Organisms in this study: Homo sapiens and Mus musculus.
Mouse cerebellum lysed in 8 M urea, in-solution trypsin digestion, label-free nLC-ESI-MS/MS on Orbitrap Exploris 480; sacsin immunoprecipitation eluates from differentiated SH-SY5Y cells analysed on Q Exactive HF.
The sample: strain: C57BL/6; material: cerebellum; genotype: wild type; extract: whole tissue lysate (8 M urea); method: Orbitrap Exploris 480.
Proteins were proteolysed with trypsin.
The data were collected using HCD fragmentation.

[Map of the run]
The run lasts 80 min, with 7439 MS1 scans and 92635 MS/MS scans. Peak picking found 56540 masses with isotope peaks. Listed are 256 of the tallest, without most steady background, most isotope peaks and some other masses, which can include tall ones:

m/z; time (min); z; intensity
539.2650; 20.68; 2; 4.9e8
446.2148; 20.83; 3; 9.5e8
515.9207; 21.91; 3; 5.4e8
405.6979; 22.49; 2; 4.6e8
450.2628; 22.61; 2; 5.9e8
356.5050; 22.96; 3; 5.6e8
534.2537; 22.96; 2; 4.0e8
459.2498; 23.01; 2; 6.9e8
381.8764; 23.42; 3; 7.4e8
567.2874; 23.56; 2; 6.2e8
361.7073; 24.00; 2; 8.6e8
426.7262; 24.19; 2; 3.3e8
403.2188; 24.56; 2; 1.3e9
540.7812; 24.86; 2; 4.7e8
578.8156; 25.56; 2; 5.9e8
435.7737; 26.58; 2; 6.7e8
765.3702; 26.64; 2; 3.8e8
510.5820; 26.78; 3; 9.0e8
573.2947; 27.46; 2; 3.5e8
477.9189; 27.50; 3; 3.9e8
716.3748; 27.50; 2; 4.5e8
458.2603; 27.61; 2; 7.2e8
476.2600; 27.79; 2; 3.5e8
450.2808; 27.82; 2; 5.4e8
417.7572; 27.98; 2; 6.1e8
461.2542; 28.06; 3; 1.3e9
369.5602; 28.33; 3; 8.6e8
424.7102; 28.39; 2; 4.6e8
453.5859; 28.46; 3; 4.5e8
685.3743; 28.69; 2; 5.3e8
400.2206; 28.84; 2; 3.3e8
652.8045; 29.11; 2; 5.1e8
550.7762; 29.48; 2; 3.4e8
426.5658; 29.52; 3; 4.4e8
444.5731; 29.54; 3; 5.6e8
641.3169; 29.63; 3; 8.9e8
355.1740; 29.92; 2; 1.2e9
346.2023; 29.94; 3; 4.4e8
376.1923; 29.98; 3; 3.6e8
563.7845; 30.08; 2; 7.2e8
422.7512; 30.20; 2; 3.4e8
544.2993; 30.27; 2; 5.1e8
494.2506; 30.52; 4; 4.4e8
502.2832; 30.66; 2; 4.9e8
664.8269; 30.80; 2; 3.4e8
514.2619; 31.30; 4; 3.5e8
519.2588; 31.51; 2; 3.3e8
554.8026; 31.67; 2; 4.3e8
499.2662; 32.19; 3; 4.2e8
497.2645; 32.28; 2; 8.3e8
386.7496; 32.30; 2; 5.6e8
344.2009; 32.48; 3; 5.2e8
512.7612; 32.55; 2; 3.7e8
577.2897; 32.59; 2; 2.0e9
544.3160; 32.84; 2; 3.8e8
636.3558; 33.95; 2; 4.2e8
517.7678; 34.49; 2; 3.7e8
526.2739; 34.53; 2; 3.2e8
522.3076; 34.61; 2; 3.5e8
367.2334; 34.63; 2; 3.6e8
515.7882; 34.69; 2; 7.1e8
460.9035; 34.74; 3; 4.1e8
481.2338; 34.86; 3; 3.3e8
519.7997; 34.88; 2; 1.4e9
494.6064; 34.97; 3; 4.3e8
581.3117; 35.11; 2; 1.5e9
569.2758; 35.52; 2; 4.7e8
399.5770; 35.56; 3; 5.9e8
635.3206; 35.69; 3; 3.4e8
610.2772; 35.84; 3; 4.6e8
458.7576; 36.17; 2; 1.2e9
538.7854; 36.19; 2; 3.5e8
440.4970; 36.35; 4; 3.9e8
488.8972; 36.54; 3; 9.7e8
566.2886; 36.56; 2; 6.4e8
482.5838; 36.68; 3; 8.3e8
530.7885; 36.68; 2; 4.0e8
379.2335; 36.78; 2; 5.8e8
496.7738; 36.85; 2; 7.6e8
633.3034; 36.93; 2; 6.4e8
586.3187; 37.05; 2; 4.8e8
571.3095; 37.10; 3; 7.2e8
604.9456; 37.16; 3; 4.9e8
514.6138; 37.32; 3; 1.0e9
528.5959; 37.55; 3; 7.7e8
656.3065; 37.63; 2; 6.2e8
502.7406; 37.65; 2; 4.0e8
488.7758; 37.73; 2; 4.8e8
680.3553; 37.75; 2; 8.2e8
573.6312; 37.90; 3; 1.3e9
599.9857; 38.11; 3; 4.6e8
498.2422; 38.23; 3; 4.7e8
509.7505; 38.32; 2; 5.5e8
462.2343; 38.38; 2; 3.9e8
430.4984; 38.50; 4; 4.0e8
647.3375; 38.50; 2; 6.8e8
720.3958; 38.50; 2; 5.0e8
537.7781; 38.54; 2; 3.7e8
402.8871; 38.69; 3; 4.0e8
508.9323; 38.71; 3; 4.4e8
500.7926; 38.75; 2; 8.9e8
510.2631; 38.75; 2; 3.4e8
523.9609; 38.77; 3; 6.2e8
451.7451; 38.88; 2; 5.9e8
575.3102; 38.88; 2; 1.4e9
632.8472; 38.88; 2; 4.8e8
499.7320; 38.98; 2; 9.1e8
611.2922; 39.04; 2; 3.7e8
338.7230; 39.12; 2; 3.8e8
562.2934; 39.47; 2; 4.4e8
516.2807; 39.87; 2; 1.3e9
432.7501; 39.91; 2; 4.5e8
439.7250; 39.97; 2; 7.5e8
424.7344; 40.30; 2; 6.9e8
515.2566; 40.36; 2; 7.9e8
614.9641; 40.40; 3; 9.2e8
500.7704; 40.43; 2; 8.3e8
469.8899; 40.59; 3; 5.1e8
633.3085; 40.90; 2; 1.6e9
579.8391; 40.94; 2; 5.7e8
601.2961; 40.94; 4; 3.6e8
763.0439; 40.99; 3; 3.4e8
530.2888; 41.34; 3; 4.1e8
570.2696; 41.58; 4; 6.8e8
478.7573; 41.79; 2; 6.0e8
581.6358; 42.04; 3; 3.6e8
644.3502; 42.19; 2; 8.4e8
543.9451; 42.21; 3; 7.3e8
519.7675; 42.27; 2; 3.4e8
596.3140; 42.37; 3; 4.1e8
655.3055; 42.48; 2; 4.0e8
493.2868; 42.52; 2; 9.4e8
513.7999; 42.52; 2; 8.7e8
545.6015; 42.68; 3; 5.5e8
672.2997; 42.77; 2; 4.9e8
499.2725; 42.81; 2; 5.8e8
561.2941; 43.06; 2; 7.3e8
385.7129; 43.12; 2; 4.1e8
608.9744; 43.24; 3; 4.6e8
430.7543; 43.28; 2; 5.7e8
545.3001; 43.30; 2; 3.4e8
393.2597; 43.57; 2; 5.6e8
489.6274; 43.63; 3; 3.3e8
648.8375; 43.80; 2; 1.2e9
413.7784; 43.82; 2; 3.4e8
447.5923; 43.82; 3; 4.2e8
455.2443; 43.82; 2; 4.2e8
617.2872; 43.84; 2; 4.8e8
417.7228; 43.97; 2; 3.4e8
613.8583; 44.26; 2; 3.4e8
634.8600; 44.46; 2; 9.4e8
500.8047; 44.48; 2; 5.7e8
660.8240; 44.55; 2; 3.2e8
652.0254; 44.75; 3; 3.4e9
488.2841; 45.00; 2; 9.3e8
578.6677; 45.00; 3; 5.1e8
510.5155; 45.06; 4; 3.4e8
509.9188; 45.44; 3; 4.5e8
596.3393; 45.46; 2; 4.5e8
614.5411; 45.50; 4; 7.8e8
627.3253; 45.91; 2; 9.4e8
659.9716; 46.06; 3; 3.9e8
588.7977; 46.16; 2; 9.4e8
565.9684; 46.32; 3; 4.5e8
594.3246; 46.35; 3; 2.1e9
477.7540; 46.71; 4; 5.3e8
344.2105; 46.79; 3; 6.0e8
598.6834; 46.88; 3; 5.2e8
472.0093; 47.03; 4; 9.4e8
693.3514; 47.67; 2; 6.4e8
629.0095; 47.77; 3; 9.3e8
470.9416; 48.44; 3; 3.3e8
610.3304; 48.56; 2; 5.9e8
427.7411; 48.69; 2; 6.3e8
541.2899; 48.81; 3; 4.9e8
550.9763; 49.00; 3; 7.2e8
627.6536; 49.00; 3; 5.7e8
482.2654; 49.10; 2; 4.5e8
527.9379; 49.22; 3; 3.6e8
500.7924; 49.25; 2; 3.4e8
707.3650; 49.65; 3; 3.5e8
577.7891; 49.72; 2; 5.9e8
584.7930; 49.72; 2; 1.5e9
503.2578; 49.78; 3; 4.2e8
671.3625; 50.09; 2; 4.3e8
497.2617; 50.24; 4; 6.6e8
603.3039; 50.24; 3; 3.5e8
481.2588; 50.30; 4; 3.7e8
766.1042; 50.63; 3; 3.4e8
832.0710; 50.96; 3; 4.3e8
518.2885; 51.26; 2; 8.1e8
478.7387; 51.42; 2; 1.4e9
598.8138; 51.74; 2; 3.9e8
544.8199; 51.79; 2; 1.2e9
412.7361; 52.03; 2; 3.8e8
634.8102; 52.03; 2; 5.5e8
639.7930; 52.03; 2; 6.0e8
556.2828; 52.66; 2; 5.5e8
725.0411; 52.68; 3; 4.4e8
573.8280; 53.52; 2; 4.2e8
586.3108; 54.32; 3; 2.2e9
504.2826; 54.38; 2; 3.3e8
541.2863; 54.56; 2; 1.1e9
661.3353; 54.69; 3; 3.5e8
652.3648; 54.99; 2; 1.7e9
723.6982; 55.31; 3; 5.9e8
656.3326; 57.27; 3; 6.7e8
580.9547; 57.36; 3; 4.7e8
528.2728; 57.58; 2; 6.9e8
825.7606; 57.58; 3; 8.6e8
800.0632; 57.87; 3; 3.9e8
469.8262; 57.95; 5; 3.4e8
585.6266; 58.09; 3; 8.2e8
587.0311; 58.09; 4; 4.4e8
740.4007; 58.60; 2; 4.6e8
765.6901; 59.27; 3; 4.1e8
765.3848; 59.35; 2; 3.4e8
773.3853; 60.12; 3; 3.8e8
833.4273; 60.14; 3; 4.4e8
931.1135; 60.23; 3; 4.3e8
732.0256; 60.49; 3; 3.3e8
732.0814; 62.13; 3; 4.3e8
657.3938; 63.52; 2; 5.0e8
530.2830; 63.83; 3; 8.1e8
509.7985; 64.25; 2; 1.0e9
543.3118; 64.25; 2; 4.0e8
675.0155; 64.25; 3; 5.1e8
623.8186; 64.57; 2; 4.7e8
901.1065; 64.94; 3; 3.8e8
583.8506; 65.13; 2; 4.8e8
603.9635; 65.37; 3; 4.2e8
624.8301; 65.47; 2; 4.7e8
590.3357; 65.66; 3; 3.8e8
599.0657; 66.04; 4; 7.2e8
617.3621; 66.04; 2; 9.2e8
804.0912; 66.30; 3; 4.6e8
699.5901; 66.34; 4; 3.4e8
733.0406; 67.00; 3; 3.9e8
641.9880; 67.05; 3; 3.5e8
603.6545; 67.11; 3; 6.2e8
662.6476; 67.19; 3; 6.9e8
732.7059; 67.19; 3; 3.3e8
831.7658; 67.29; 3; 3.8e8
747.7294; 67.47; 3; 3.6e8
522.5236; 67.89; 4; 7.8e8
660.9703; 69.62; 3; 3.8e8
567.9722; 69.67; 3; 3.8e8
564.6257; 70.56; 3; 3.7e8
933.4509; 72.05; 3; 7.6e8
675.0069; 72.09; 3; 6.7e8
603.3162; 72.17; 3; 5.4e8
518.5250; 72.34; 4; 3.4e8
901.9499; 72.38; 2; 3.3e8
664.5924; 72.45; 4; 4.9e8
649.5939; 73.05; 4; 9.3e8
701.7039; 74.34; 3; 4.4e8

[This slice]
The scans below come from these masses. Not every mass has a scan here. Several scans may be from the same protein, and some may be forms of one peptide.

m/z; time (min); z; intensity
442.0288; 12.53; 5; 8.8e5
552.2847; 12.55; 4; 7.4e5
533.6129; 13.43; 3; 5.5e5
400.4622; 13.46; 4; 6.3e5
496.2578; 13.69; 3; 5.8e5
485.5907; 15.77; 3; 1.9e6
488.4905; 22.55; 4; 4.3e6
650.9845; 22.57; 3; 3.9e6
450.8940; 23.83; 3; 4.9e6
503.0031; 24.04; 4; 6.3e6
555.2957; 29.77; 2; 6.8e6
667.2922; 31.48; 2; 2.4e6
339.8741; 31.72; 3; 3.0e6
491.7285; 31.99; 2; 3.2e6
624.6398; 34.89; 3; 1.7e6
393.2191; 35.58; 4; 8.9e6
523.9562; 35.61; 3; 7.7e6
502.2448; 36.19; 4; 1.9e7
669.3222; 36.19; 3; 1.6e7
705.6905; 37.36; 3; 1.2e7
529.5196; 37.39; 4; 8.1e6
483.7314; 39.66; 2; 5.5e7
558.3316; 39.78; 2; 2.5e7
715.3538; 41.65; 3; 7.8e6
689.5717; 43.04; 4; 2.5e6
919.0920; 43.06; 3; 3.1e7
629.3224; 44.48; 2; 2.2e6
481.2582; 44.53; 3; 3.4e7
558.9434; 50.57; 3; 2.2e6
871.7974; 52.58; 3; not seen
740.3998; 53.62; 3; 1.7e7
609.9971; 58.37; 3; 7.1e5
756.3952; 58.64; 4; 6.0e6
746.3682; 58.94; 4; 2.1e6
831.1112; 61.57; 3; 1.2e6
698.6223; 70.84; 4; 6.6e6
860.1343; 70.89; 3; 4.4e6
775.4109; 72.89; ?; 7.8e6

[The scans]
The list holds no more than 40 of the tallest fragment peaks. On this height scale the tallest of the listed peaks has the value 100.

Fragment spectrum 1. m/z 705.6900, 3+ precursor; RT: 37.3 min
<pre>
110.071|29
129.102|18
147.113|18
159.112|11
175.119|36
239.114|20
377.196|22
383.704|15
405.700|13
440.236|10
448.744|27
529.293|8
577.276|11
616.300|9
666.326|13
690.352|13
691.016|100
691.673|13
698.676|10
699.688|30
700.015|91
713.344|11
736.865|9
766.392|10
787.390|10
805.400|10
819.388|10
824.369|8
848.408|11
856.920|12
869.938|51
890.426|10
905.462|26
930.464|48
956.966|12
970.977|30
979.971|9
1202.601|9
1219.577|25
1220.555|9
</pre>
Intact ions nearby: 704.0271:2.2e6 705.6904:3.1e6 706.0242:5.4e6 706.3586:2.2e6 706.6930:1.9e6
Possible peptides:
1. THFRTPRPMTAELAEAMR (prob. 0.99)
Assignments: 175.119 [y(1)+], 377.196 [y(3)+], 577.276 [y(5)+], 690.352 [y(6)+], 819.388 [y(7)+], 890.426 [y(8)+], 1219.577 [y(11)+], 736.865 [y(13)++], 787.390 [y(14)++], 239.114 [b(2)+], 448.744 [b(7)++], 713.344 [b(12)++], 869.938 [b(15)++], 905.462 [b(16)++], 970.977 [b(17)++], 856.920 [y(15)-NH3++], 930.464 [y(16)-NH3++], 440.236 [b(7)-NH3++], 699.688 [precursor-H2O+++], 700.015 [precursor-NH3+++], 110.071 [imm H]

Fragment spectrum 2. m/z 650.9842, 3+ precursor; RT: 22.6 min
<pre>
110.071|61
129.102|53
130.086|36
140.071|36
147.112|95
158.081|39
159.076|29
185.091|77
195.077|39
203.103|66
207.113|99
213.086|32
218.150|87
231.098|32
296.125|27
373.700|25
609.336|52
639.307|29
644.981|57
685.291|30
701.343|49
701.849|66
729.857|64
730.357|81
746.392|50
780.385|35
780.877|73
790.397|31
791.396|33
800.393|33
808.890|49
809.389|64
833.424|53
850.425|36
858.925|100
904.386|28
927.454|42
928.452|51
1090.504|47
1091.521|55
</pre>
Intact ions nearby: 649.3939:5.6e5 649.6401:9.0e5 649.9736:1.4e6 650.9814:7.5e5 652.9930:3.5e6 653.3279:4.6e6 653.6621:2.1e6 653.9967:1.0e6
Possible peptides:
1. SFSSDRSHTLSHASYLR (prob. 0.90)
Assignments: 609.336 [y(5)+], 746.392 [y(6)+], 373.700 [y(6)++], 833.424 [y(7)+], 858.925 [y(15)++], 904.386 [b(8)+], 207.113 [a(2)+], 644.981 [precursor-H2O+++], 110.071 [imm H]

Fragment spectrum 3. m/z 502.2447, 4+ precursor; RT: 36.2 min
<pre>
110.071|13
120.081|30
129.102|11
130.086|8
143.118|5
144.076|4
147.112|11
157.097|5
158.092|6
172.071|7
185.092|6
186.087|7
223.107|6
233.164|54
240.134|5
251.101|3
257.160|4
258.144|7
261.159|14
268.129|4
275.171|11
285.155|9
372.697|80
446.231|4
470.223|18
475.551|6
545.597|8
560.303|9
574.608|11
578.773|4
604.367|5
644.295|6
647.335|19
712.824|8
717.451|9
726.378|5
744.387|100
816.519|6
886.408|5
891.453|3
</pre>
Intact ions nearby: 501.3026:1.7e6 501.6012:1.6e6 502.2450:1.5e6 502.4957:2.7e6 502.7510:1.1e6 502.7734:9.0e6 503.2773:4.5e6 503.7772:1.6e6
Possible peptides:
1. NGLSPLHMAAQGDHVECVK (prob. 0.90)
Assignments: 147.112 [y(1)+], 886.408 [y(8)+], 578.773 [y(11)++], 644.295 [y(12)++], 712.824 [y(13)++], 475.551 [y(13)+++], 545.597 [y(15)+++], 574.608 [y(16)+++], 172.071 [b(2)+], 285.155 [b(3)+], 129.102 [y(1)-H2O+], 130.086 [y(1)-NH3+], 268.129 [b(3)-NH3+], 144.076 [a(2)+], 257.160 [a(3)+], 240.134 [int(GLS-H2O)], 258.144 [int(GLS)], 110.071 [imm H]

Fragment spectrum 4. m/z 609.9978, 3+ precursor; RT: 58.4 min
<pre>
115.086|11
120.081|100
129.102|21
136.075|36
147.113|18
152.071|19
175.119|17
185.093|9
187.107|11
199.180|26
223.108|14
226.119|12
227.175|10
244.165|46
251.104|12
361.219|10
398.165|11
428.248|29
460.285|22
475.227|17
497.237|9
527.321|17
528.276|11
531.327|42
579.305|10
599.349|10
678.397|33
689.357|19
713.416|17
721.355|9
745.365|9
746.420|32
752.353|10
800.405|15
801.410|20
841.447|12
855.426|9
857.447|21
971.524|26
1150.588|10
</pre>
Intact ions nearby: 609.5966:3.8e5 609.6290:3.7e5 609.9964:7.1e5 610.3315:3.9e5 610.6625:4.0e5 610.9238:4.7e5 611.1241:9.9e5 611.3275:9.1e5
Possible peptides:
1. IITRDFP[Oxidation]QYFAVVSR (prob. 0.45)
2. none of these (prob. 0.55)
Assignments: 175.119 [y(1)+], 361.219 [y(3)+], 460.285 [y(4)+], 531.327 [y(5)+], 678.397 [y(6)+], 841.447 [y(7)+], 801.410 [y(13)++], 227.175 [b(2)+], 599.349 [b(5)+], 746.420 [b(6)+], 1150.588 [b(9)+], 199.180 [a(2)+], 187.107 [int(VS)], 120.081 [imm F], 136.075 [imm Y]

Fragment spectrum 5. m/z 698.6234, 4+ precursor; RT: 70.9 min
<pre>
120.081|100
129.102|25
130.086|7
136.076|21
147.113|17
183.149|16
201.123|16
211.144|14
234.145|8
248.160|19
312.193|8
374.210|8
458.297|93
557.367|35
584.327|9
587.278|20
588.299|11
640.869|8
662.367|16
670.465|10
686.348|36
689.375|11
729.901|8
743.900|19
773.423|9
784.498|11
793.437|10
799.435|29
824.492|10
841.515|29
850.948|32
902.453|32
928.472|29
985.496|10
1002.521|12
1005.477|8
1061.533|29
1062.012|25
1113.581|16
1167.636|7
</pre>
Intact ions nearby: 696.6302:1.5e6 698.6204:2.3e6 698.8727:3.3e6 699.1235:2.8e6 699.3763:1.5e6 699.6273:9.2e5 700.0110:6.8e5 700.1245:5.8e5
Possible peptides:
1. SRDVEVLEGKPIYVDCFGNLVPLTK (prob. 0.99)
Assignments: 147.113 [y(1)+], 248.160 [y(2)+], 458.297 [y(4)+], 557.367 [y(5)+], 784.498 [y(7)+], 841.515 [y(8)+], 1167.636 [y(21)++], 587.278 [b(5)+], 686.348 [b(6)+], 799.435 [b(7)+], 928.472 [b(8)+], 985.496 [b(9)+], 1113.581 [b(10)+], 662.367 [b(12)++], 743.900 [b(13)++], 793.437 [b(14)++], 850.948 [b(15)++], 902.453 [b(16)++], 129.102 [y(1)-H2O+], 130.086 [y(1)-NH3+], 824.492 [y(8)-NH3+], 183.149 [int(PI-CO)], 211.144 [int(PI)], 312.193 [int(PLT)], 374.210 [int(PIY)], 588.299 [int(PIYVD)], 120.081 [imm F], 136.076 [imm Y]

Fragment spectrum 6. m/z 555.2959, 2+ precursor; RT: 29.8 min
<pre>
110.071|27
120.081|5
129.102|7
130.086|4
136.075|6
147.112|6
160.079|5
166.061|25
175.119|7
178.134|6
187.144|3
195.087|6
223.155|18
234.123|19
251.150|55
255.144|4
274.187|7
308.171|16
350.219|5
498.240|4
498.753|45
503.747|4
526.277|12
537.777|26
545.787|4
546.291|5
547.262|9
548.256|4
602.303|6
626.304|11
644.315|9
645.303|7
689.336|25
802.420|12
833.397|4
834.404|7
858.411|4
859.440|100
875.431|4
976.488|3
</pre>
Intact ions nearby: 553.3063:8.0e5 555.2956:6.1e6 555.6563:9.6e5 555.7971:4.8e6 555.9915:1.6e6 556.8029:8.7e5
Possible peptides:
1. LHGISGWSPR (prob. 0.99)
Assignments: 175.119 [y(1)+], 602.303 [y(5)+], 689.336 [y(6)+], 802.420 [y(7)+], 859.440 [y(8)+], 498.753 [y(9)++], 251.150 [b(2)+], 308.171 [b(3)+], 255.144 [y(2)-NH3+], 223.155 [a(2)+], 546.291 [precursor-H2O++], 195.087 [int(HG)], 110.071 [imm H]

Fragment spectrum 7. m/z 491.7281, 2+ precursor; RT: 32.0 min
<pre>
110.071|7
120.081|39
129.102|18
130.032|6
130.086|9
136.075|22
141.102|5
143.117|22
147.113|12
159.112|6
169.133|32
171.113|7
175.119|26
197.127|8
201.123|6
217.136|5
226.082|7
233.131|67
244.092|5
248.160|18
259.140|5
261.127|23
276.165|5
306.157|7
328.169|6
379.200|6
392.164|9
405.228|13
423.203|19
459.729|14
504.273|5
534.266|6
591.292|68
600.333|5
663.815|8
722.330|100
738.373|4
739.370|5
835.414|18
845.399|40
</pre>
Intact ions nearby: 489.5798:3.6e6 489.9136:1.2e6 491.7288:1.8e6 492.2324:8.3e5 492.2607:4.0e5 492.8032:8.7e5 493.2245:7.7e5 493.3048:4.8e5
Possible peptides:
1. M[Oxidation]LMGEVMR (prob. 0.99)
Assignments: 175.119 [y(1)+], 306.157 [y(2)+], 405.228 [y(3)+], 534.266 [y(4)+], 591.292 [y(5)+], 722.330 [y(6)+], 835.414 [y(7)+], 261.127 [b(2)+], 392.164 [b(3)+], 197.127 [b(2)-CH4SO+], 328.169 [b(3)-CH4SO+], 233.131 [a(2)+], 459.729 [precursor-CH4SO++]

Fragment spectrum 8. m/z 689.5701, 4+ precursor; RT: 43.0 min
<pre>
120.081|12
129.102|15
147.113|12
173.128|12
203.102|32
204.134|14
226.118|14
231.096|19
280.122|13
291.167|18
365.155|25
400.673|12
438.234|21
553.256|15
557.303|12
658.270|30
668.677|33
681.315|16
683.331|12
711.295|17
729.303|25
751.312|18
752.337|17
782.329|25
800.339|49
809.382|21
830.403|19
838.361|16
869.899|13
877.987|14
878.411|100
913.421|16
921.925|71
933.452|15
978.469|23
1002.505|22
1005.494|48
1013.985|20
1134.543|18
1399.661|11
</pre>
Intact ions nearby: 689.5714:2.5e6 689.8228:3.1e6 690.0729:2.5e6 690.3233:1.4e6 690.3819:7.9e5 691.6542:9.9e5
Possible peptides:
1. TEGDSPAAALSPQMHQEPVQQDFSGK (prob. 0.99)
Assignments: 147.113 [y(1)+], 204.134 [y(2)+], 291.167 [y(3)+], 438.234 [y(4)+], 553.256 [y(5)+], 681.315 [y(6)+], 809.382 [y(7)+], 1005.494 [y(9)+], 1134.543 [y(10)+], 1399.661 [y(12)+], 878.411 [y(15)++], 921.925 [y(16)++], 978.469 [y(17)++], 1013.985 [y(18)++], 231.096 [b(2)+], 658.270 [b(7)+], 729.303 [b(8)+], 800.339 [b(9)+], 913.421 [b(10)+], 129.102 [y(1)-H2O+], 869.899 [y(15)-NH3++], 711.295 [b(8)-H2O+], 782.329 [b(9)-H2O+], 203.102 [a(2)+], 226.118 [int(PQ)], 120.081 [imm F]

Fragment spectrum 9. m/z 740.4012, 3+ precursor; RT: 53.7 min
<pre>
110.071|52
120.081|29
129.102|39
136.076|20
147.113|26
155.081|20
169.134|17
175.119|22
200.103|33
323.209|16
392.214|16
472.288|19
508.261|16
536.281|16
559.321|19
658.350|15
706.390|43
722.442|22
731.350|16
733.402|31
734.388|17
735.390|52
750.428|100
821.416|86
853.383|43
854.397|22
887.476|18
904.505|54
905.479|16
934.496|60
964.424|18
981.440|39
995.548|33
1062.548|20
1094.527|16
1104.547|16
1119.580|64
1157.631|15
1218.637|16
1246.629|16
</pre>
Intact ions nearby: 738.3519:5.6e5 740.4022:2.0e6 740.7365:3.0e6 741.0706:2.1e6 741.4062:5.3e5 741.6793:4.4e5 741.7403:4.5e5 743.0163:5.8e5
Possible peptides:
1. QTPRPAVPGPVGQLDFSPVTR (prob. 0.99)
Assignments: 175.119 [y(1)+], 472.288 [y(4)+], 559.321 [y(5)+], 706.390 [y(6)+], 821.416 [y(7)+], 934.496 [y(8)+], 1062.548 [y(9)+], 1119.580 [y(10)+], 1218.637 [y(11)+], 658.350 [y(12)++], 735.390 [y(14)++], 995.548 [y(19)++], 750.428 [b(7)+], 904.505 [b(9)+], 1157.631 [b(12)+], 733.402 [b(7)-NH3+], 887.476 [b(9)-NH3+], 155.081 [int(PG)], 536.281 [int(PGPVGQ)], 120.081 [imm F]

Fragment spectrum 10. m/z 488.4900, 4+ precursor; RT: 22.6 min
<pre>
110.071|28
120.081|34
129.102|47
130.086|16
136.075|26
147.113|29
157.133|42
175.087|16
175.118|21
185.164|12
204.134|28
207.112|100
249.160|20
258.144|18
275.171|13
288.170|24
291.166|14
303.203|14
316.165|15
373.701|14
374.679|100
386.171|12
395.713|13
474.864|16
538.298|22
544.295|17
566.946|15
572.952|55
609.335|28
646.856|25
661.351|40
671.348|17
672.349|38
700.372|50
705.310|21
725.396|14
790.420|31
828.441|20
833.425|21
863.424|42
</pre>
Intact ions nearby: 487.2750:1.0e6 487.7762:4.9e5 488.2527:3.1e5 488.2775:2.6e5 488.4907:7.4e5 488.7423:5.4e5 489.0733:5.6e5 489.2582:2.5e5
The same neutral mass as scan 2, at another charge and at about the same time. Recurring here: that scan's y(5)+, y(6)++ and y(7)+.
Possible peptides:
1. SFSSDRSHTLSHASYLR (prob. 0.90)
Assignments: 175.118 [y(1)+], 538.298 [y(4)+], 609.335 [y(5)+], 373.701 [y(6)++], 833.425 [y(7)+], 572.952 [y(15)+++], 207.112 [a(2)+], 110.071 [imm H], 120.081 [imm F], 136.075 [imm Y]

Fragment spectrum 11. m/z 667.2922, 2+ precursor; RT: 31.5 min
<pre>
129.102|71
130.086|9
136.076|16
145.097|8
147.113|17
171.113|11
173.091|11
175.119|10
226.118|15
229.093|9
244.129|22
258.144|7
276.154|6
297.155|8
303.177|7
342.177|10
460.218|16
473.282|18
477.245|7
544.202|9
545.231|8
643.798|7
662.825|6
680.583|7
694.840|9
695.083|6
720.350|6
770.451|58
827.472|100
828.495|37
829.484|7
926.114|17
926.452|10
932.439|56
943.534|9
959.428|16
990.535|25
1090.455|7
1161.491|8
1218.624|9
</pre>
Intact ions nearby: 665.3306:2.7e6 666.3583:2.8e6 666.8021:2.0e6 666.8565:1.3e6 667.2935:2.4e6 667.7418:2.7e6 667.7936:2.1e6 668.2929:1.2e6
Possible peptides:
1. TAAMMSSADSFSK (prob. 0.90)
Assignments: 147.113 [y(1)+], 1090.455 [y(10)+], 1161.491 [y(11)+], 173.091 [b(2)+], 244.129 [b(3)+], 129.102 [y(1)-H2O+], 130.086 [y(1)-NH3+], 226.118 [b(3)-H2O+], 145.097 [a(2)+]

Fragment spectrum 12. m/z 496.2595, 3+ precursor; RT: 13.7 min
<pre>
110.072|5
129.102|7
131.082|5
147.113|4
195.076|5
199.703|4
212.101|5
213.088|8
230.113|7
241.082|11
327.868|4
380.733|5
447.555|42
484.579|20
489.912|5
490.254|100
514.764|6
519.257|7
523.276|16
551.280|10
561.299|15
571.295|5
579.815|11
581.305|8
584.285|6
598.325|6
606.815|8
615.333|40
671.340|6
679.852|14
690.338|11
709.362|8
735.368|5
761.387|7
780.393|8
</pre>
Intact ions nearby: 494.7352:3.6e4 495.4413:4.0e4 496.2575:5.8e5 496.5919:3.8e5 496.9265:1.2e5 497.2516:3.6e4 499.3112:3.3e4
Possible peptides:
1. QEALRQAEEERK (prob. 0.99)
Assignments: 147.113 [y(1)+], 561.299 [y(4)+], 690.338 [y(5)+], 761.387 [y(6)+], 523.276 [y(8)++], 579.815 [y(9)++], 615.333 [y(10)++], 679.852 [y(11)++], 598.325 [b(5)+], 129.102 [y(1)-H2O+], 514.764 [y(8)-NH3++], 571.295 [y(9)-NH3++], 606.815 [y(10)-NH3++], 671.340 [y(11)-NH3++], 241.082 [b(2)-NH3+], 581.305 [b(5)-NH3+], 709.362 [b(6)-NH3+], 780.393 [b(7)-NH3+], 519.257 [b(9)-H2O++], 230.113 [a(2)+], 490.254 [precursor-H2O+++]

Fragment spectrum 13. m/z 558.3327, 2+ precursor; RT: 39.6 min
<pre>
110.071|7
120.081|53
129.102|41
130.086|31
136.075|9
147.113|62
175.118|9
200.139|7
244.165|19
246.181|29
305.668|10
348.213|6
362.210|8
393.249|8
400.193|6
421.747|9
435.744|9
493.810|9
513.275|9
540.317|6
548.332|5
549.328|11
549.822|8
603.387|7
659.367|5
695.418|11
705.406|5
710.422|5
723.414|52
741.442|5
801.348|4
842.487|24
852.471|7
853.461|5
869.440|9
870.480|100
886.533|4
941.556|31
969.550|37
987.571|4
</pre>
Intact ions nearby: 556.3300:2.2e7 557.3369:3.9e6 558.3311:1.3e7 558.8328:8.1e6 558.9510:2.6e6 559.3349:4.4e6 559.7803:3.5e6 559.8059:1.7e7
Possible peptides:
1. ENRLPLFVK (prob. 0.99)
Assignments: 147.113 [y(1)+], 246.181 [y(2)+], 393.249 [y(3)+], 603.387 [y(5)+], 493.810 [y(8)++], 400.193 [b(3)+], 513.275 [b(4)+], 305.668 [b(5)++], 723.414 [b(6)+], 362.210 [b(6)++], 870.480 [b(7)+], 435.744 [b(7)++], 969.550 [b(8)+], 129.102 [y(1)-H2O+], 130.086 [y(1)-NH3+], 705.406 [b(6)-H2O+], 852.471 [b(7)-H2O+], 853.461 [b(7)-NH3+], 695.418 [a(6)+], 842.487 [a(7)+], 941.556 [a(8)+], 549.328 [precursor-H2O++], 549.822 [precursor-NH3++], 120.081 [imm F]

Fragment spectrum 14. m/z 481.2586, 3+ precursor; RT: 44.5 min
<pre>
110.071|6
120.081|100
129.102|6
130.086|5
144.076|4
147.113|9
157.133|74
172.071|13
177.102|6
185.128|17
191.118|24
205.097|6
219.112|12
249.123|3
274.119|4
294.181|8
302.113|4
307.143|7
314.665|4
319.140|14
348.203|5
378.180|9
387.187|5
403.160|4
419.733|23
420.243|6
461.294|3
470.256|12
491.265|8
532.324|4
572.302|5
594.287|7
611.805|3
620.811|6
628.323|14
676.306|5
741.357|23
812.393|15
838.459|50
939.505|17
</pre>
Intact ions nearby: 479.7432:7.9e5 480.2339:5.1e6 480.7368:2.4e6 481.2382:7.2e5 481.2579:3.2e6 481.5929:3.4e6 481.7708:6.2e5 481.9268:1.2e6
Possible peptides:
1. ALNGFTPLHIAC[Carbamidomethyl]K (prob. 0.99)
Assignments: 147.113 [y(1)+], 307.143 [y(2)+], 378.180 [y(3)+], 491.265 [y(4)+], 628.323 [y(5)+], 314.665 [y(5)++], 838.459 [y(7)+], 419.733 [y(7)++], 939.505 [y(8)+], 470.256 [y(8)++], 572.302 [y(10)++], 185.128 [b(2)+], 129.102 [y(1)-H2O+], 130.086 [y(1)-NH3+], 620.811 [y(11)-NH3++], 157.133 [a(2)+], 144.076 [int(NG-CO)], 172.071 [int(NG)], 177.102 [int(GF-CO)], 205.097 [int(GF)], 249.123 [int(FT)], 319.140 [int(NGF)], 348.203 [int(PLH)], 532.324 [int(PLHIA)], 110.071 [imm H], 120.081 [imm F]

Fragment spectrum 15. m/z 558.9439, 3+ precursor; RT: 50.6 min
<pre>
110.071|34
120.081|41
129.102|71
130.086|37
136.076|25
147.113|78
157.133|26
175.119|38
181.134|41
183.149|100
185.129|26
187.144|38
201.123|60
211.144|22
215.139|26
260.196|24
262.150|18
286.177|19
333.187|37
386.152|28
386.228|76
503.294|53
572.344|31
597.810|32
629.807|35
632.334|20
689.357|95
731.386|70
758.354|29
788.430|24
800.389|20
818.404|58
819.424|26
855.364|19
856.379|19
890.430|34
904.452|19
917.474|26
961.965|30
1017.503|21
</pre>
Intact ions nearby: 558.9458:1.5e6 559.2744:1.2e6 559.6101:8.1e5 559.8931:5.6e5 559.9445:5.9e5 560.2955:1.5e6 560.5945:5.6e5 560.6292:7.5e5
Possible peptides:
1. LATMPPM[Oxidation]VEGEGLASR (prob. 0.90)
2. LATM[Oxidation]PPMVEGEGLASR (prob. 0.05)
Assignments (top candidate): 175.119 [y(1)+], 262.150 [y(2)+], 333.187 [y(3)+], 503.294 [y(5)+], 632.334 [y(6)+], 689.357 [y(7)+], 818.404 [y(8)+], 917.474 [y(9)+], 629.807 [y(12)++], 185.129 [b(2)+], 286.177 [b(3)+], 758.354 [b(7)+], 800.389 [y(8)-H2O+], 597.810 [y(12)-CH4SO++], 157.133 [a(2)+]

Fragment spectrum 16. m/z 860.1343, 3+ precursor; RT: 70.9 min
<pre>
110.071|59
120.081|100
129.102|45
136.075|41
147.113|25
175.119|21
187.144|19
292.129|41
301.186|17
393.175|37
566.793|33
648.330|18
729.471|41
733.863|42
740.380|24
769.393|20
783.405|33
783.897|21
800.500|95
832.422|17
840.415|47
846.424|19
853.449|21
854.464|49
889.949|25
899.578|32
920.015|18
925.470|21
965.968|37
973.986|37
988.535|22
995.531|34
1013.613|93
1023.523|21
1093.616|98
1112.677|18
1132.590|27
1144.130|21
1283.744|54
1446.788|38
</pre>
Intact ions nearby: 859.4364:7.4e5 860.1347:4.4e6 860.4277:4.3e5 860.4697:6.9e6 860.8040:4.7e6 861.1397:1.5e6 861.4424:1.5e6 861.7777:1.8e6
Possible peptides:
1. SGFTPLHIAAHYGNVNVATLLLNR (prob. 0.99)
Assignments: 175.119 [y(1)+], 729.471 [y(6)+], 800.500 [y(7)+], 899.578 [y(8)+], 1013.613 [y(9)+], 1112.677 [y(10)+], 1283.744 [y(12)+], 1446.788 [y(13)+], 920.015 [y(17)++], 988.535 [y(18)++], 1093.616 [y(20)++], 1144.130 [y(21)++], 292.129 [b(3)+], 393.175 [b(4)+], 740.380 [b(7)+], 853.449 [b(8)+], 995.531 [b(10)+], 1132.590 [b(11)+], 566.793 [b(11)++], 648.330 [b(12)++], 733.863 [b(14)++], 783.405 [b(15)++], 840.415 [b(16)++], 889.949 [b(17)++], 925.470 [b(18)++], 1023.523 [b(20)-H2O++], 854.464 [precursor-NH3+++], 110.071 [imm H], 120.081 [imm F], 136.075 [imm Y]

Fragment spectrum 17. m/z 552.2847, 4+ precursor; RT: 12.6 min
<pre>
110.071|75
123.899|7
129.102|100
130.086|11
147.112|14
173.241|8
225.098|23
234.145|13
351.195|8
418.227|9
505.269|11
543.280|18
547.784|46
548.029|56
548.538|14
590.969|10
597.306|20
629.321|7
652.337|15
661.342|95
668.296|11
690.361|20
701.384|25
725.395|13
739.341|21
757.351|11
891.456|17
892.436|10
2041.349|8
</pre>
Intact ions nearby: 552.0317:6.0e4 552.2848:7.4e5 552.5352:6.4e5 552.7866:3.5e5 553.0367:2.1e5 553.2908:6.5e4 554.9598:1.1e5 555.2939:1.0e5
Possible peptides:
1. HSSLSSSAKPERHTPVSPSSK (prob. 0.99)
Assignments: 147.112 [y(1)+], 234.145 [y(2)+], 418.227 [y(4)+], 505.269 [y(5)+], 701.384 [y(7)+], 351.195 [y(7)++], 661.342 [y(12)++], 725.395 [y(13)++], 891.456 [y(17)++], 690.361 [y(20)+++], 225.098 [b(2)+], 757.351 [b(8)+], 629.321 [b(18)+++], 129.102 [y(1)-H2O+], 130.086 [y(1)-NH3+], 652.337 [y(12)-H2O++], 668.296 [b(7)-H2O+], 739.341 [b(8)-H2O+], 547.784 [precursor-H2O++++], 548.029 [precursor-NH3++++], 110.071 [imm H]

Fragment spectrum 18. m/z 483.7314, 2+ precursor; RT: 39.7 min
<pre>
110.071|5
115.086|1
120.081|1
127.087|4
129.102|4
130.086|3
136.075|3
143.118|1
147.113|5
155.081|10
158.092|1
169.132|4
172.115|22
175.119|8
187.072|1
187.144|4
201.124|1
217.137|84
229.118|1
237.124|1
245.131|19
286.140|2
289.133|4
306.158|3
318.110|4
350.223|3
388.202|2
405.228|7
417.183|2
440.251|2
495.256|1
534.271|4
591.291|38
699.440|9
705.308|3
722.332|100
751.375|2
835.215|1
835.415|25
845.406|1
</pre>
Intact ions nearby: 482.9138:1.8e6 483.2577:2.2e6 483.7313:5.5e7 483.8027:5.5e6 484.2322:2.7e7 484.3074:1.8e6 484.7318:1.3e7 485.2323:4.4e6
Against scan 7, the neutral mass is about 15.99 Da lighter. Recurring here: that scan's y(1)+, y(2)+, y(3)+, y(4)+, y(5)+, y(6)+ and y(7)+. Moved by the same mass: that scan's b(2)+ to 245.131.
Possible peptides:
1. MLMGEVMR (prob. 0.99)
Assignments: 175.119 [y(1)+], 306.158 [y(2)+], 405.228 [y(3)+], 534.271 [y(4)+], 591.291 [y(5)+], 722.332 [y(6)+], 835.415 [y(7)+], 245.131 [b(2)+], 158.092 [y(1)-NH3+], 289.133 [y(2)-NH3+], 388.202 [y(3)-NH3+], 705.308 [y(6)-NH3+], 217.137 [a(2)+], 187.072 [int(GE)], 201.124 [int(EV-CO)], 229.118 [int(EV)], 286.140 [int(GEV)], 318.110 [int(MGE)], 417.183 [int(MGEV)]

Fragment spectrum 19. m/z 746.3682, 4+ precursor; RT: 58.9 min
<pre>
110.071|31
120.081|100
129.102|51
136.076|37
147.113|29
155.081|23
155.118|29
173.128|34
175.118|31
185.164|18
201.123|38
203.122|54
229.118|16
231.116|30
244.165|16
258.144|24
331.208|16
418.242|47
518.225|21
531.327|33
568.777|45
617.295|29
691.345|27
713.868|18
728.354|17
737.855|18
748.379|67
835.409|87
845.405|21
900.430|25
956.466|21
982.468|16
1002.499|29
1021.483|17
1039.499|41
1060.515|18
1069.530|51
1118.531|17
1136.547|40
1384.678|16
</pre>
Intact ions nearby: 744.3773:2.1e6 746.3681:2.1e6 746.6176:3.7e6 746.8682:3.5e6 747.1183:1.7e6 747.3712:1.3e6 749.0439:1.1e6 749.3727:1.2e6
Possible peptides:
1. VMETGVIDPEIQRYNTPGFSGC[Carbamidomethyl]LSGVR (prob. 0.99)
Assignments: 175.118 [y(1)+], 331.208 [y(3)+], 418.242 [y(4)+], 531.327 [y(5)+], 691.345 [y(6)+], 748.379 [y(7)+], 835.409 [y(8)+], 982.468 [y(9)+], 1039.499 [y(10)+], 1136.547 [y(11)+], 568.777 [y(11)++], 956.466 [y(17)++], 1069.530 [y(19)++], 231.116 [b(2)+], 518.225 [b(5)+], 617.295 [b(6)+], 845.405 [b(8)+], 1021.483 [y(10)-H2O+], 1118.531 [y(11)-H2O+], 1060.515 [y(19)-H2O++], 203.122 [a(2)+], 155.081 [int(PG)], 173.128 [int(LS-CO)], 201.123 [int(LS)], 229.118 [int(ID)], 258.144 [int(TGV)], 120.081 [imm F], 136.076 [imm Y]

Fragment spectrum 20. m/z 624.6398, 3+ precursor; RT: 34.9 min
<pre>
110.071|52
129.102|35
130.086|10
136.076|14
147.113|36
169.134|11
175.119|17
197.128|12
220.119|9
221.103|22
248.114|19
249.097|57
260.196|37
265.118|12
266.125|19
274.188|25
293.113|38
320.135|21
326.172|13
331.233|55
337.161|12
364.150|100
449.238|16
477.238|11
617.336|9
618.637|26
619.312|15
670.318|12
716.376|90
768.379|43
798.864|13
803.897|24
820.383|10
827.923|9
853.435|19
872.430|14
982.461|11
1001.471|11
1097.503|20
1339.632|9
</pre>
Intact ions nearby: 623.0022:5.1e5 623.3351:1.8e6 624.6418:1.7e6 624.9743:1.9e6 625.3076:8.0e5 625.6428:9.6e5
Possible peptides:
1. QHAPVEIDEHPCIEVR (prob. 0.99)
Assignments: 175.119 [y(1)+], 274.188 [y(2)+], 716.376 [y(6)+], 853.435 [y(7)+], 1097.503 [y(9)+], 1339.632 [y(11)+], 670.318 [y(11)++], 768.379 [y(13)++], 803.897 [y(14)++], 872.430 [y(15)++], 266.125 [b(2)+], 337.161 [b(3)+], 248.114 [b(2)-H2O+], 249.097 [b(2)-NH3+], 320.135 [b(3)-NH3+], 1001.471 [b(9)-H2O+], 618.637 [precursor-H2O+++], 169.134 [int(PV-CO)], 197.128 [int(PV)], 326.172 [int(PVE)], 110.071 [imm H]

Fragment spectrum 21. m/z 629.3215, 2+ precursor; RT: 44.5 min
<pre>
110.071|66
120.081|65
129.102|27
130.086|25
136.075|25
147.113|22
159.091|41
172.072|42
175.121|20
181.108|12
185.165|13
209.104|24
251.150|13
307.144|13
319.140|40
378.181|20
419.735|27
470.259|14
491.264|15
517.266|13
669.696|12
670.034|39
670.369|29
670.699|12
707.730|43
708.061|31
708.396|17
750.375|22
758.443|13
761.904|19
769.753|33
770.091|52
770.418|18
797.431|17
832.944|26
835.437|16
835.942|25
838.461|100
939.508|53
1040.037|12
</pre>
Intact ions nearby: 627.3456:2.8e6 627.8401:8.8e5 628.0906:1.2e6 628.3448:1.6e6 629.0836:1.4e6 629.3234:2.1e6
Relative to scan 14, this peptide measures about 184.13 Da lighter. Recurring here: scan 14's y(1)+, y(2)+, y(3)+, y(4)+, y(7)+, y(7)++, y(8)+ and y(8)++.
Possible peptides:
1. NGFTPLHIAC[Carbamidomethyl]K (prob. 0.99)
Assignments: 147.113 [y(1)+], 307.144 [y(2)+], 378.181 [y(3)+], 491.264 [y(4)+], 838.461 [y(7)+], 419.735 [y(7)++], 939.508 [y(8)+], 470.259 [y(8)++], 172.072 [b(2)+], 319.140 [b(3)+], 129.102 [y(1)-H2O+], 130.086 [y(1)-NH3+], 251.150 [int(LH)], 110.071 [imm H], 120.081 [imm F]

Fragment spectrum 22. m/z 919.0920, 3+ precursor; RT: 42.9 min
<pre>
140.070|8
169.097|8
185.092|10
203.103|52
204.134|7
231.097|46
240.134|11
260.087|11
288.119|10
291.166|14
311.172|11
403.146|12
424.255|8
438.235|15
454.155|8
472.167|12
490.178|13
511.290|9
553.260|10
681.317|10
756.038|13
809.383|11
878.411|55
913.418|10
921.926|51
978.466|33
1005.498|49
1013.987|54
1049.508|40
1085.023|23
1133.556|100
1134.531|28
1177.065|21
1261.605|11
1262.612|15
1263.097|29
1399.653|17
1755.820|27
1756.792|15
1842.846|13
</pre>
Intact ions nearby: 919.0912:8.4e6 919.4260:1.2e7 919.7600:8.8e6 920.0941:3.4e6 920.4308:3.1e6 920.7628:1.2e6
Same neutral mass as scan 8, at another charge and at about the same time. The peaks in common include scan 8's y(7)+, y(9)+, y(10)+, y(12)+, y(15)++, y(16)++, y(17)++ and y(18)++.
Possible peptides:
1. TEGDSPAAALSPQMHQEPVQQDFSGK (prob. 0.99)
Assignments: 204.134 [y(2)+], 291.166 [y(3)+], 438.235 [y(4)+], 553.260 [y(5)+], 681.317 [y(6)+], 809.383 [y(7)+], 1005.498 [y(9)+], 1134.531 [y(10)+], 1262.612 [y(11)+], 1399.653 [y(12)+], 1755.820 [y(15)+], 878.411 [y(15)++], 1842.846 [y(16)+], 921.926 [y(16)++], 978.466 [y(17)++], 1013.987 [y(18)++], 1049.508 [y(19)++], 1085.023 [y(20)++], 1133.556 [y(21)++], 1177.065 [y(22)++], 1263.097 [y(24)++], 231.097 [b(2)+], 288.119 [b(3)+], 403.146 [b(4)+], 490.178 [b(5)+], 913.418 [b(10)+], 472.167 [b(5)-H2O+], 203.103 [a(2)+], 169.097 [int(PA)], 185.092 [int(SP)], 240.134 [int(PAA)], 260.087 [int(GDS)], 311.172 [int(PAAA)], 424.255 [int(PAAAL)], 511.290 [int(PAAALS)]

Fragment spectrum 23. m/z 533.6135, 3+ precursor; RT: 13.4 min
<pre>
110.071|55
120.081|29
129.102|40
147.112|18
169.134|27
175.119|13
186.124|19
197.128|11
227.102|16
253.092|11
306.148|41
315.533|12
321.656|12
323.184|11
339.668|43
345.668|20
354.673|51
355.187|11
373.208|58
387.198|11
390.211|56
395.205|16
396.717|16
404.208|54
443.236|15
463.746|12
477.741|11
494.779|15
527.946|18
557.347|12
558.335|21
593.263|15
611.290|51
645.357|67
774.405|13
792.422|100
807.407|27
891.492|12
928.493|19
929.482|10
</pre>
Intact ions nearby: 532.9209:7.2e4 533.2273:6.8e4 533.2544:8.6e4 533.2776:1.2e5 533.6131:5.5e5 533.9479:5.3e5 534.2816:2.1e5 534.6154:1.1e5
Possible peptides:
1. TERHSPVFSGKPEK (prob. 0.99)
Assignments: 147.112 [y(1)+], 373.208 [y(3)+], 645.357 [y(6)+], 323.184 [y(6)++], 792.422 [y(7)+], 396.717 [y(7)++], 891.492 [y(8)+], 494.779 [y(9)++], 387.198 [b(3)+], 611.290 [b(5)+], 306.148 [b(5)++], 354.673 [b(6)++], 807.407 [b(7)+], 404.208 [b(7)++], 477.741 [b(8)++], 129.102 [y(1)-H2O+], 774.405 [y(7)-H2O+], 345.668 [b(6)-H2O++], 395.205 [b(7)-H2O++], 527.946 [precursor-NH3+++], 169.134 [int(PV-CO)], 186.124 [int(GK)], 197.128 [int(PV)], 227.102 [int(PE)], 110.071 [imm H], 120.081 [imm F]

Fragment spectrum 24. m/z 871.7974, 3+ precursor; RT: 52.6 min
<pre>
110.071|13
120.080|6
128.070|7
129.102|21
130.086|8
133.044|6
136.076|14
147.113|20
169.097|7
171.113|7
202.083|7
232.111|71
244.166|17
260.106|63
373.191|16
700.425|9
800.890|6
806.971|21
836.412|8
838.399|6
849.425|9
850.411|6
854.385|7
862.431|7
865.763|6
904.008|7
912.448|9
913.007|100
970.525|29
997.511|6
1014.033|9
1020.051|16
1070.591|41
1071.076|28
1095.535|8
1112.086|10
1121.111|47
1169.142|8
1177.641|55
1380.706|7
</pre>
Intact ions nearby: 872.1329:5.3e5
Possible peptides:
1. C[Carbamidomethyl]VLTTVDPDTGIIDRKEPLETLK (prob. 0.90)
Assignments: 147.113 [y(1)+], 700.425 [y(6)+], 806.971 [y(14)++], 913.007 [y(16)++], 970.525 [y(17)++], 1020.051 [y(18)++], 1070.591 [y(19)++], 1121.111 [y(20)++], 1177.641 [y(21)++], 260.106 [b(2)+], 373.191 [b(3)+], 129.102 [y(1)-H2O+], 130.086 [y(1)-NH3+], 904.008 [y(16)-H2O++], 1112.086 [y(20)-H2O++], 1169.142 [y(21)-NH3++], 997.511 [b(18)-NH3++], 133.044 [a(1)+], 232.111 [a(2)+], 171.113 [int(GI)]

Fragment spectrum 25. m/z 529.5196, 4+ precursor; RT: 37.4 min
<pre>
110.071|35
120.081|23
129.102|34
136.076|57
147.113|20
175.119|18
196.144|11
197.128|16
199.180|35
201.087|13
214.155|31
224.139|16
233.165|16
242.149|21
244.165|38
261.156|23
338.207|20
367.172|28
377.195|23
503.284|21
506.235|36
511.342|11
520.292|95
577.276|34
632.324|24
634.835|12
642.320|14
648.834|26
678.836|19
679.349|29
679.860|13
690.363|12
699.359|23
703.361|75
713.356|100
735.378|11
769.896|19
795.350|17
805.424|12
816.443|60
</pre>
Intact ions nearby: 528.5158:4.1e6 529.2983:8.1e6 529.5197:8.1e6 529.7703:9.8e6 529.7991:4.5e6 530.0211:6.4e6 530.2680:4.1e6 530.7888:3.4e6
Same neutral mass as scan 1, at another charge and at about the same time. Shared peaks include that scan's b(12)++, y(1)+, y(3)+, y(5)+ and y(6)+.
Possible peptides:
1. THFRTPRPMTAELAEAMR (prob. 0.90)
Assignments: 175.119 [y(1)+], 377.195 [y(3)+], 506.235 [y(4)+], 577.276 [y(5)+], 690.363 [y(6)+], 648.834 [b(11)++], 713.356 [b(12)++], 769.896 [b(13)++], 110.071 [imm H], 120.081 [imm F]
Probable second peptide in the scan: QLIAELENK, 2+, precursor 529.30. Ions: 147.113 [y(1)+], 242.149 [b(2)+], 261.156 [y(2)+], 503.284 [y(4)+], 632.324 [y(5)+], 703.361 [y(6)+], 816.443 [y(7)+]

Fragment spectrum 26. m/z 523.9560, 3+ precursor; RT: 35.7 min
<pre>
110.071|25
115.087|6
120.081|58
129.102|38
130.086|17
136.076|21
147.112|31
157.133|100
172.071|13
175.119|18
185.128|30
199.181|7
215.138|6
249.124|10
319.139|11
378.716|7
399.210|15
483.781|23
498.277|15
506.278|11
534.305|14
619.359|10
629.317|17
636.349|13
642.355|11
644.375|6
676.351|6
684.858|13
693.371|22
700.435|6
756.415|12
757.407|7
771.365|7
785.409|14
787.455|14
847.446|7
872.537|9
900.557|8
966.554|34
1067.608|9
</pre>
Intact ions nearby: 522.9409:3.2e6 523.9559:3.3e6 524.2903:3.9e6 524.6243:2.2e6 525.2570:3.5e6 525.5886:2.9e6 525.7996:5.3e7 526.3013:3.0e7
Against scan 14, the neutral mass is about 128.09 Da heavier. Recurring here: scan 14's b(2)+ and y(1)+. Moved by the same mass, divided by the ion's charge: scan 14's y(3)+ to 506.278 (y(4)+ here), y(4)+ to 619.359 (y(5)+ here), y(5)+ to 756.415 (y(6)+ here), y(5)++ to 378.716 (y(6)++ here), y(7)+ to 966.554 (y(8)+ here).
Possible peptides:
1. ALNGFTPLHIAC[Carbamidomethyl]KK (prob. 0.99)
Assignments: 147.112 [y(1)+], 506.278 [y(4)+], 619.359 [y(5)+], 756.415 [y(6)+], 378.716 [y(6)++], 966.554 [y(8)+], 483.781 [y(8)++], 1067.608 [y(9)+], 534.305 [y(9)++], 636.349 [y(11)++], 693.371 [y(12)++], 185.128 [b(2)+], 129.102 [y(1)-H2O+], 130.086 [y(1)-NH3+], 684.858 [y(12)-NH3++], 157.133 [a(2)+], 172.071 [int(NG)], 249.124 [int(FT)], 319.139 [int(NGF)], 110.071 [imm H], 120.081 [imm F]

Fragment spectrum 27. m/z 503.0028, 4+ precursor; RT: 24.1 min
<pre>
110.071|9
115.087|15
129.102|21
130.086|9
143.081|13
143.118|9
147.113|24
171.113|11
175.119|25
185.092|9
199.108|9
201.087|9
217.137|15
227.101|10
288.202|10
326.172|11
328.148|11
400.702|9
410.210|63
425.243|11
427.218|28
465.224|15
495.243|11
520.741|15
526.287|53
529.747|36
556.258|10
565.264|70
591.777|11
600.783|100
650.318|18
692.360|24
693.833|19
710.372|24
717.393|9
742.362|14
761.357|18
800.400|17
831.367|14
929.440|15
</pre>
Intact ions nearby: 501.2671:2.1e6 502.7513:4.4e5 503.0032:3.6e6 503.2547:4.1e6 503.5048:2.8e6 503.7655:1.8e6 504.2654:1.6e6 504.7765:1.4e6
Possible peptides:
1. TPEVVPSVAAEESHRGSEK (prob. 0.98)
Assignments: 147.113 [y(1)+], 800.400 [y(7)+], 400.702 [y(7)++], 929.440 [y(8)+], 465.224 [y(8)++], 529.747 [y(9)++], 565.264 [y(10)++], 600.783 [y(11)++], 650.318 [y(12)++], 693.833 [y(13)++], 742.362 [y(14)++], 495.243 [y(14)+++], 199.108 [b(2)+], 328.148 [b(3)+], 427.218 [b(4)+], 526.287 [b(5)+], 710.372 [b(7)+], 129.102 [y(1)-H2O+], 130.086 [y(1)-NH3+], 520.741 [y(9)-H2O++], 556.258 [y(10)-H2O++], 591.777 [y(11)-H2O++], 692.360 [b(7)-H2O+], 171.113 [a(2)+], 115.087 [int(AA-CO)], 143.081 [int(AA)], 185.092 [int(PS)], 201.087 [int(AE)], 227.101 [int(PE)], 326.172 [int(PEV)], 110.071 [imm H]

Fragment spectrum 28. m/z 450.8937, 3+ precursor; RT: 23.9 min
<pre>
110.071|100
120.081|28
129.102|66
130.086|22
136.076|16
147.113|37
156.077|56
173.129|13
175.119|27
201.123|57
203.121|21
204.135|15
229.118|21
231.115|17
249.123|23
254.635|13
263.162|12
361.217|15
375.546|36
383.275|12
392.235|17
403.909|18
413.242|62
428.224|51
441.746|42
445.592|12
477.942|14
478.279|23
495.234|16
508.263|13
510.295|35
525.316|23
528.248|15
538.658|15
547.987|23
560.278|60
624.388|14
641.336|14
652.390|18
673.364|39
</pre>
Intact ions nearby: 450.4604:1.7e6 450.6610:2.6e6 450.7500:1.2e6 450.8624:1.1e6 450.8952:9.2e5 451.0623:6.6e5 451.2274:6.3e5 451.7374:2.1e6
Possible peptides:
1. TERIEETMSVR (prob. 0.60)
2. none of these (prob. 0.40)
Assignments: 175.119 [y(1)+], 361.217 [y(3)+]

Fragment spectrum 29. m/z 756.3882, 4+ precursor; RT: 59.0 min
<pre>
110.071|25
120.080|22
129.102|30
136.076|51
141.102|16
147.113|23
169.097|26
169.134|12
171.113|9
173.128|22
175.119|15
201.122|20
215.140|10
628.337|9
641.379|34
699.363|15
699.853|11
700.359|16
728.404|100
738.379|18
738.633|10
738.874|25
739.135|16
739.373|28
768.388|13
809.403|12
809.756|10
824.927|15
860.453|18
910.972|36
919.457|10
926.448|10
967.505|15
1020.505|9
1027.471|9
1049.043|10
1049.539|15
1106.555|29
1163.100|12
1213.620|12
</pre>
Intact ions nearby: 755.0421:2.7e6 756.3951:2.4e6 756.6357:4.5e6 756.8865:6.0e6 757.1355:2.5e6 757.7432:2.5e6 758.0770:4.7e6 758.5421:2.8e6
Possible peptides:
1. APVDDVTLDYLTALHVAAHC[Carbamidomethyl]GHYRVTK (prob. 0.99)
Assignments: 147.113 [y(1)+], 1020.505 [y(8)+], 699.853 [y(12)++], 768.388 [y(13)++], 824.927 [y(14)++], 860.453 [y(15)++], 910.972 [y(16)++], 967.505 [y(17)++], 1049.043 [y(18)++], 1106.555 [y(19)++], 1163.100 [y(20)++], 1213.620 [y(21)++], 169.097 [b(2)+], 926.448 [b(9)+], 129.102 [y(1)-H2O+], 141.102 [a(2)+], 171.113 [int(VA)], 173.128 [int(VT-CO)], 201.122 [int(VT)], 215.140 [int(TL)], 110.071 [imm H], 136.076 [imm Y], 700.359 [y(12)++ isotope], 1049.539 [y(18)++ isotope]

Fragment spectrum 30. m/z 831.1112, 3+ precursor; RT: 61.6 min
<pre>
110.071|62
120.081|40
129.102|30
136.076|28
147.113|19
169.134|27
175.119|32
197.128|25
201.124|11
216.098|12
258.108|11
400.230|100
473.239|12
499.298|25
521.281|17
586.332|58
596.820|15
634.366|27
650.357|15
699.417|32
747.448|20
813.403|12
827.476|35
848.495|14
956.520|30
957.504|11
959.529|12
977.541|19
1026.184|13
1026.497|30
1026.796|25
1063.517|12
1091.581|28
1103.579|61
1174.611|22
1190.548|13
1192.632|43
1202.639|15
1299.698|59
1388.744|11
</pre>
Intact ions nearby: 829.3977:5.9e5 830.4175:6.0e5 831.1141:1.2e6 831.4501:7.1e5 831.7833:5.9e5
Possible peptides:
1. AAIHQILTENTPVFEQLSVPQR (prob. 0.99)
Assignments: 175.119 [y(1)+], 400.230 [y(3)+], 499.298 [y(4)+], 586.332 [y(5)+], 699.417 [y(6)+], 827.476 [y(7)+], 956.520 [y(8)+], 1103.579 [y(9)+], 1202.639 [y(10)+], 1299.698 [y(11)+], 650.357 [y(11)++], 521.281 [b(5)+], 634.366 [b(6)+], 747.448 [b(7)+], 848.495 [b(8)+], 977.541 [b(9)+], 1091.581 [b(10)+], 1192.632 [b(11)+], 596.820 [b(11)++], 1388.744 [b(13)+], 813.403 [y(14)-H2O++], 959.529 [b(9)-H2O+], 1174.611 [b(11)-H2O+], 169.134 [int(PV-CO)], 197.128 [int(PV)], 201.124 [int(LS)], 216.098 [int(NT)], 258.108 [int(EQ)], 473.239 [int(PVFE)], 110.071 [imm H], 120.081 [imm F]

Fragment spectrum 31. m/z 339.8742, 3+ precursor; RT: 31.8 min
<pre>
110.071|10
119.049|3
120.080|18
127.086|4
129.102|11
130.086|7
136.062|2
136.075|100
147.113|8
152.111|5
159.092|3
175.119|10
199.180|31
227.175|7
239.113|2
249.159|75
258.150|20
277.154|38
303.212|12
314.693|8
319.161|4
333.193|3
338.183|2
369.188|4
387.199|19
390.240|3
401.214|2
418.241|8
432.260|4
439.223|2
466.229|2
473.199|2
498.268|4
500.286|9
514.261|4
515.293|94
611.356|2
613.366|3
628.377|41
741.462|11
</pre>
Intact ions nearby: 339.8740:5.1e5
Possible peptides:
1. IYLLPDRK (prob. 0.99)
Assignments: 147.113 [y(1)+], 303.212 [y(2)+], 152.111 [y(2)++], 418.241 [y(3)+], 515.293 [y(4)+], 258.150 [y(4)++], 628.377 [y(5)+], 314.693 [y(5)++], 741.462 [y(6)+], 277.154 [b(2)+], 390.240 [b(3)+], 129.102 [y(1)-H2O+], 130.086 [y(1)-NH3+], 401.214 [y(3)-NH3+], 498.268 [y(4)-NH3+], 611.356 [y(5)-NH3+], 249.159 [a(2)+], 199.180 [int(LL-CO)], 227.175 [int(LL)], 369.188 [int(PDR)], 136.075 [imm Y]

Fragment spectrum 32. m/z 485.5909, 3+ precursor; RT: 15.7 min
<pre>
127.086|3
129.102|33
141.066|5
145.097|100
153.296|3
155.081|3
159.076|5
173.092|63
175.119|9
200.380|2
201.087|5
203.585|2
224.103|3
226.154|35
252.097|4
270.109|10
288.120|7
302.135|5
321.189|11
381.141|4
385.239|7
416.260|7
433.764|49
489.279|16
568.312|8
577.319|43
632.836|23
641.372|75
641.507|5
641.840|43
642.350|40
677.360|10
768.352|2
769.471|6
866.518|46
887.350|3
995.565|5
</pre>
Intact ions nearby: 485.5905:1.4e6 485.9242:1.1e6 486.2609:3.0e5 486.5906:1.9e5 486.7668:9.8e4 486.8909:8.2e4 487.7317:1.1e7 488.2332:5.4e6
Possible peptides:
1. TAEGTEPKPQGAIR (prob. 0.99)
Assignments: 175.119 [y(1)+], 416.260 [y(4)+], 641.372 [y(6)+], 321.189 [y(6)++], 769.471 [y(7)+], 385.239 [y(7)++], 866.518 [y(8)+], 433.764 [y(8)++], 995.565 [y(9)+], 577.319 [y(11)++], 641.840 [y(12)++], 677.360 [y(13)++], 173.092 [b(2)+], 302.135 [b(3)+], 489.279 [y(9)-H2O++], 568.312 [y(11)-H2O++], 632.836 [y(12)-H2O++], 155.081 [b(2)-H2O+], 145.097 [a(2)+], 141.066 [int(GT-H2O)], 159.076 [int(GT)], 201.087 [int(AE)], 226.154 [int(PK)], 270.109 [int(EGT-H2O)], 288.120 [int(EGT)]

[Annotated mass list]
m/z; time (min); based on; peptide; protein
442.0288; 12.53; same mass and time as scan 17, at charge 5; HSSLSSSAKPERHTPVSPSSK; Ank2
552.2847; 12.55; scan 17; HSSLSSSAKPERHTPVSPSSK; Ank2
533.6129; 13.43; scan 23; TERHSPVFSGKPEK; Ank2
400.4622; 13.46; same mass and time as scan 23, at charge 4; TERHSPVFSGKPEK; Ank2
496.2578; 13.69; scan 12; QEALRQAEEERK; Cplx1
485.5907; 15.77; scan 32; TAEGTEPKPQGAIR; Ank2
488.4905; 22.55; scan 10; SFSSDRSHTLSHASYLR; Ank2
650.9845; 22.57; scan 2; SFSSDRSHTLSHASYLR; Ank2
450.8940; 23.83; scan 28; TERIEETMSVR (uncertain); Ank2, if the peptide is right
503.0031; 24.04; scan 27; TPEVVPSVAAEESHRGSEK; Ank2
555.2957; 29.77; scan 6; LHGISGWSPR; Cntnap1
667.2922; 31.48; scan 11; TAAMMSSADSFSK; Stxbp5
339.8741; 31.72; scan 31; IYLLPDRK; Syt3 (or a close relative)
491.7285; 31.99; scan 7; M[Oxidation]LMGEVMR; Atp6v1d
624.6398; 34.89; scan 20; QHAPVEIDEHPCIEVR; Ank2
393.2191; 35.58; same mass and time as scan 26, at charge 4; ALNGFTPLHIAC[Carbamidomethyl]KK; Ank2 (or a close relative)
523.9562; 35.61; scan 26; ALNGFTPLHIAC[Carbamidomethyl]KK; Ank2 (or a close relative)
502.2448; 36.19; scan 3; NGLSPLHMAAQGDHVECVK; Ank2
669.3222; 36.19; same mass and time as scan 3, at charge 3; NGLSPLHMAAQGDHVECVK; Ank2
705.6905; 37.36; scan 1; THFRTPRPMTAELAEAMR; Cntnap1
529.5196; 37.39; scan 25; THFRTPRPMTAELAEAMR; Cntnap1
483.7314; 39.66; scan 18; MLMGEVMR; Atp6v1d
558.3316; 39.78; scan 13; ENRLPLFVK; Ank2
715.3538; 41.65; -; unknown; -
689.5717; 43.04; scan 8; TEGDSPAAALSPQMHQEPVQQDFSGK; Ank2
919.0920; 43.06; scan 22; TEGDSPAAALSPQMHQEPVQQDFSGK; Ank2
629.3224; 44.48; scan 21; NGFTPLHIAC[Carbamidomethyl]K; Ank2 (or a close relative)
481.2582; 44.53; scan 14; ALNGFTPLHIAC[Carbamidomethyl]K; Ank2 (or a close relative)
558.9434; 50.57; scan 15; LATMPPM[Oxidation]VEGEGLASR (site uncertain); Ank2
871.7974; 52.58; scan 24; C[Carbamidomethyl]VLTTVDPDTGIIDRKEPLETLK; Mtarc2
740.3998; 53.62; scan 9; QTPRPAVPGPVGQLDFSPVTR; Ank2
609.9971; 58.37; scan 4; IITRDFP[Oxidation]QYFAVVSR (only a guess); Ank2, if the peptide is right
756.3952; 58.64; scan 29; APVDDVTLDYLTALHVAAHC[Carbamidomethyl]GHYRVTK; Ank2
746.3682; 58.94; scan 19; VMETGVIDPEIQRYNTPGFSGC[Carbamidomethyl]LSGVR; Cntnap1
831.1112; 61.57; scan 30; AAIHQILTENTPVFEQLSVPQR; Tdrkh
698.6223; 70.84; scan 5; SRDVEVLEGKPIYVDCFGNLVPLTK; Ank2
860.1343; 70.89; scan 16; SGFTPLHIAAHYGNVNVATLLLNR; Ank2
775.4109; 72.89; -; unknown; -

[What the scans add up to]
- Scans 1, 6, 19 and 25: 3 peptides of Contactin-associated protein 1 (Cntnap1, O54991). These scans cover residues 56-65, 1189-1215 and 1224-1241 of its 1385 residues.
- Scans 2, 3, 5, 8, 9, 10, 13, 14, 15, 16, 17, 20, 21, 22, 23, 26, 27, 29 and 32: 17 peptides of Ankyrin-2 (Ank2, Q8C8R3). These scans cover residues 232-255, 331-349, 356-382, 395-408, 901-917, 1014-1029, 1337-1361, 1375-1383, 1571-1586, 1791-1811, 1824-1837, 2059-2077, 2350-2363, 3196-3216 and 3682-3707 of its 3898 residues. 3 of the peptides could also come from a close relative. Scans 4 and 28 may belong here too.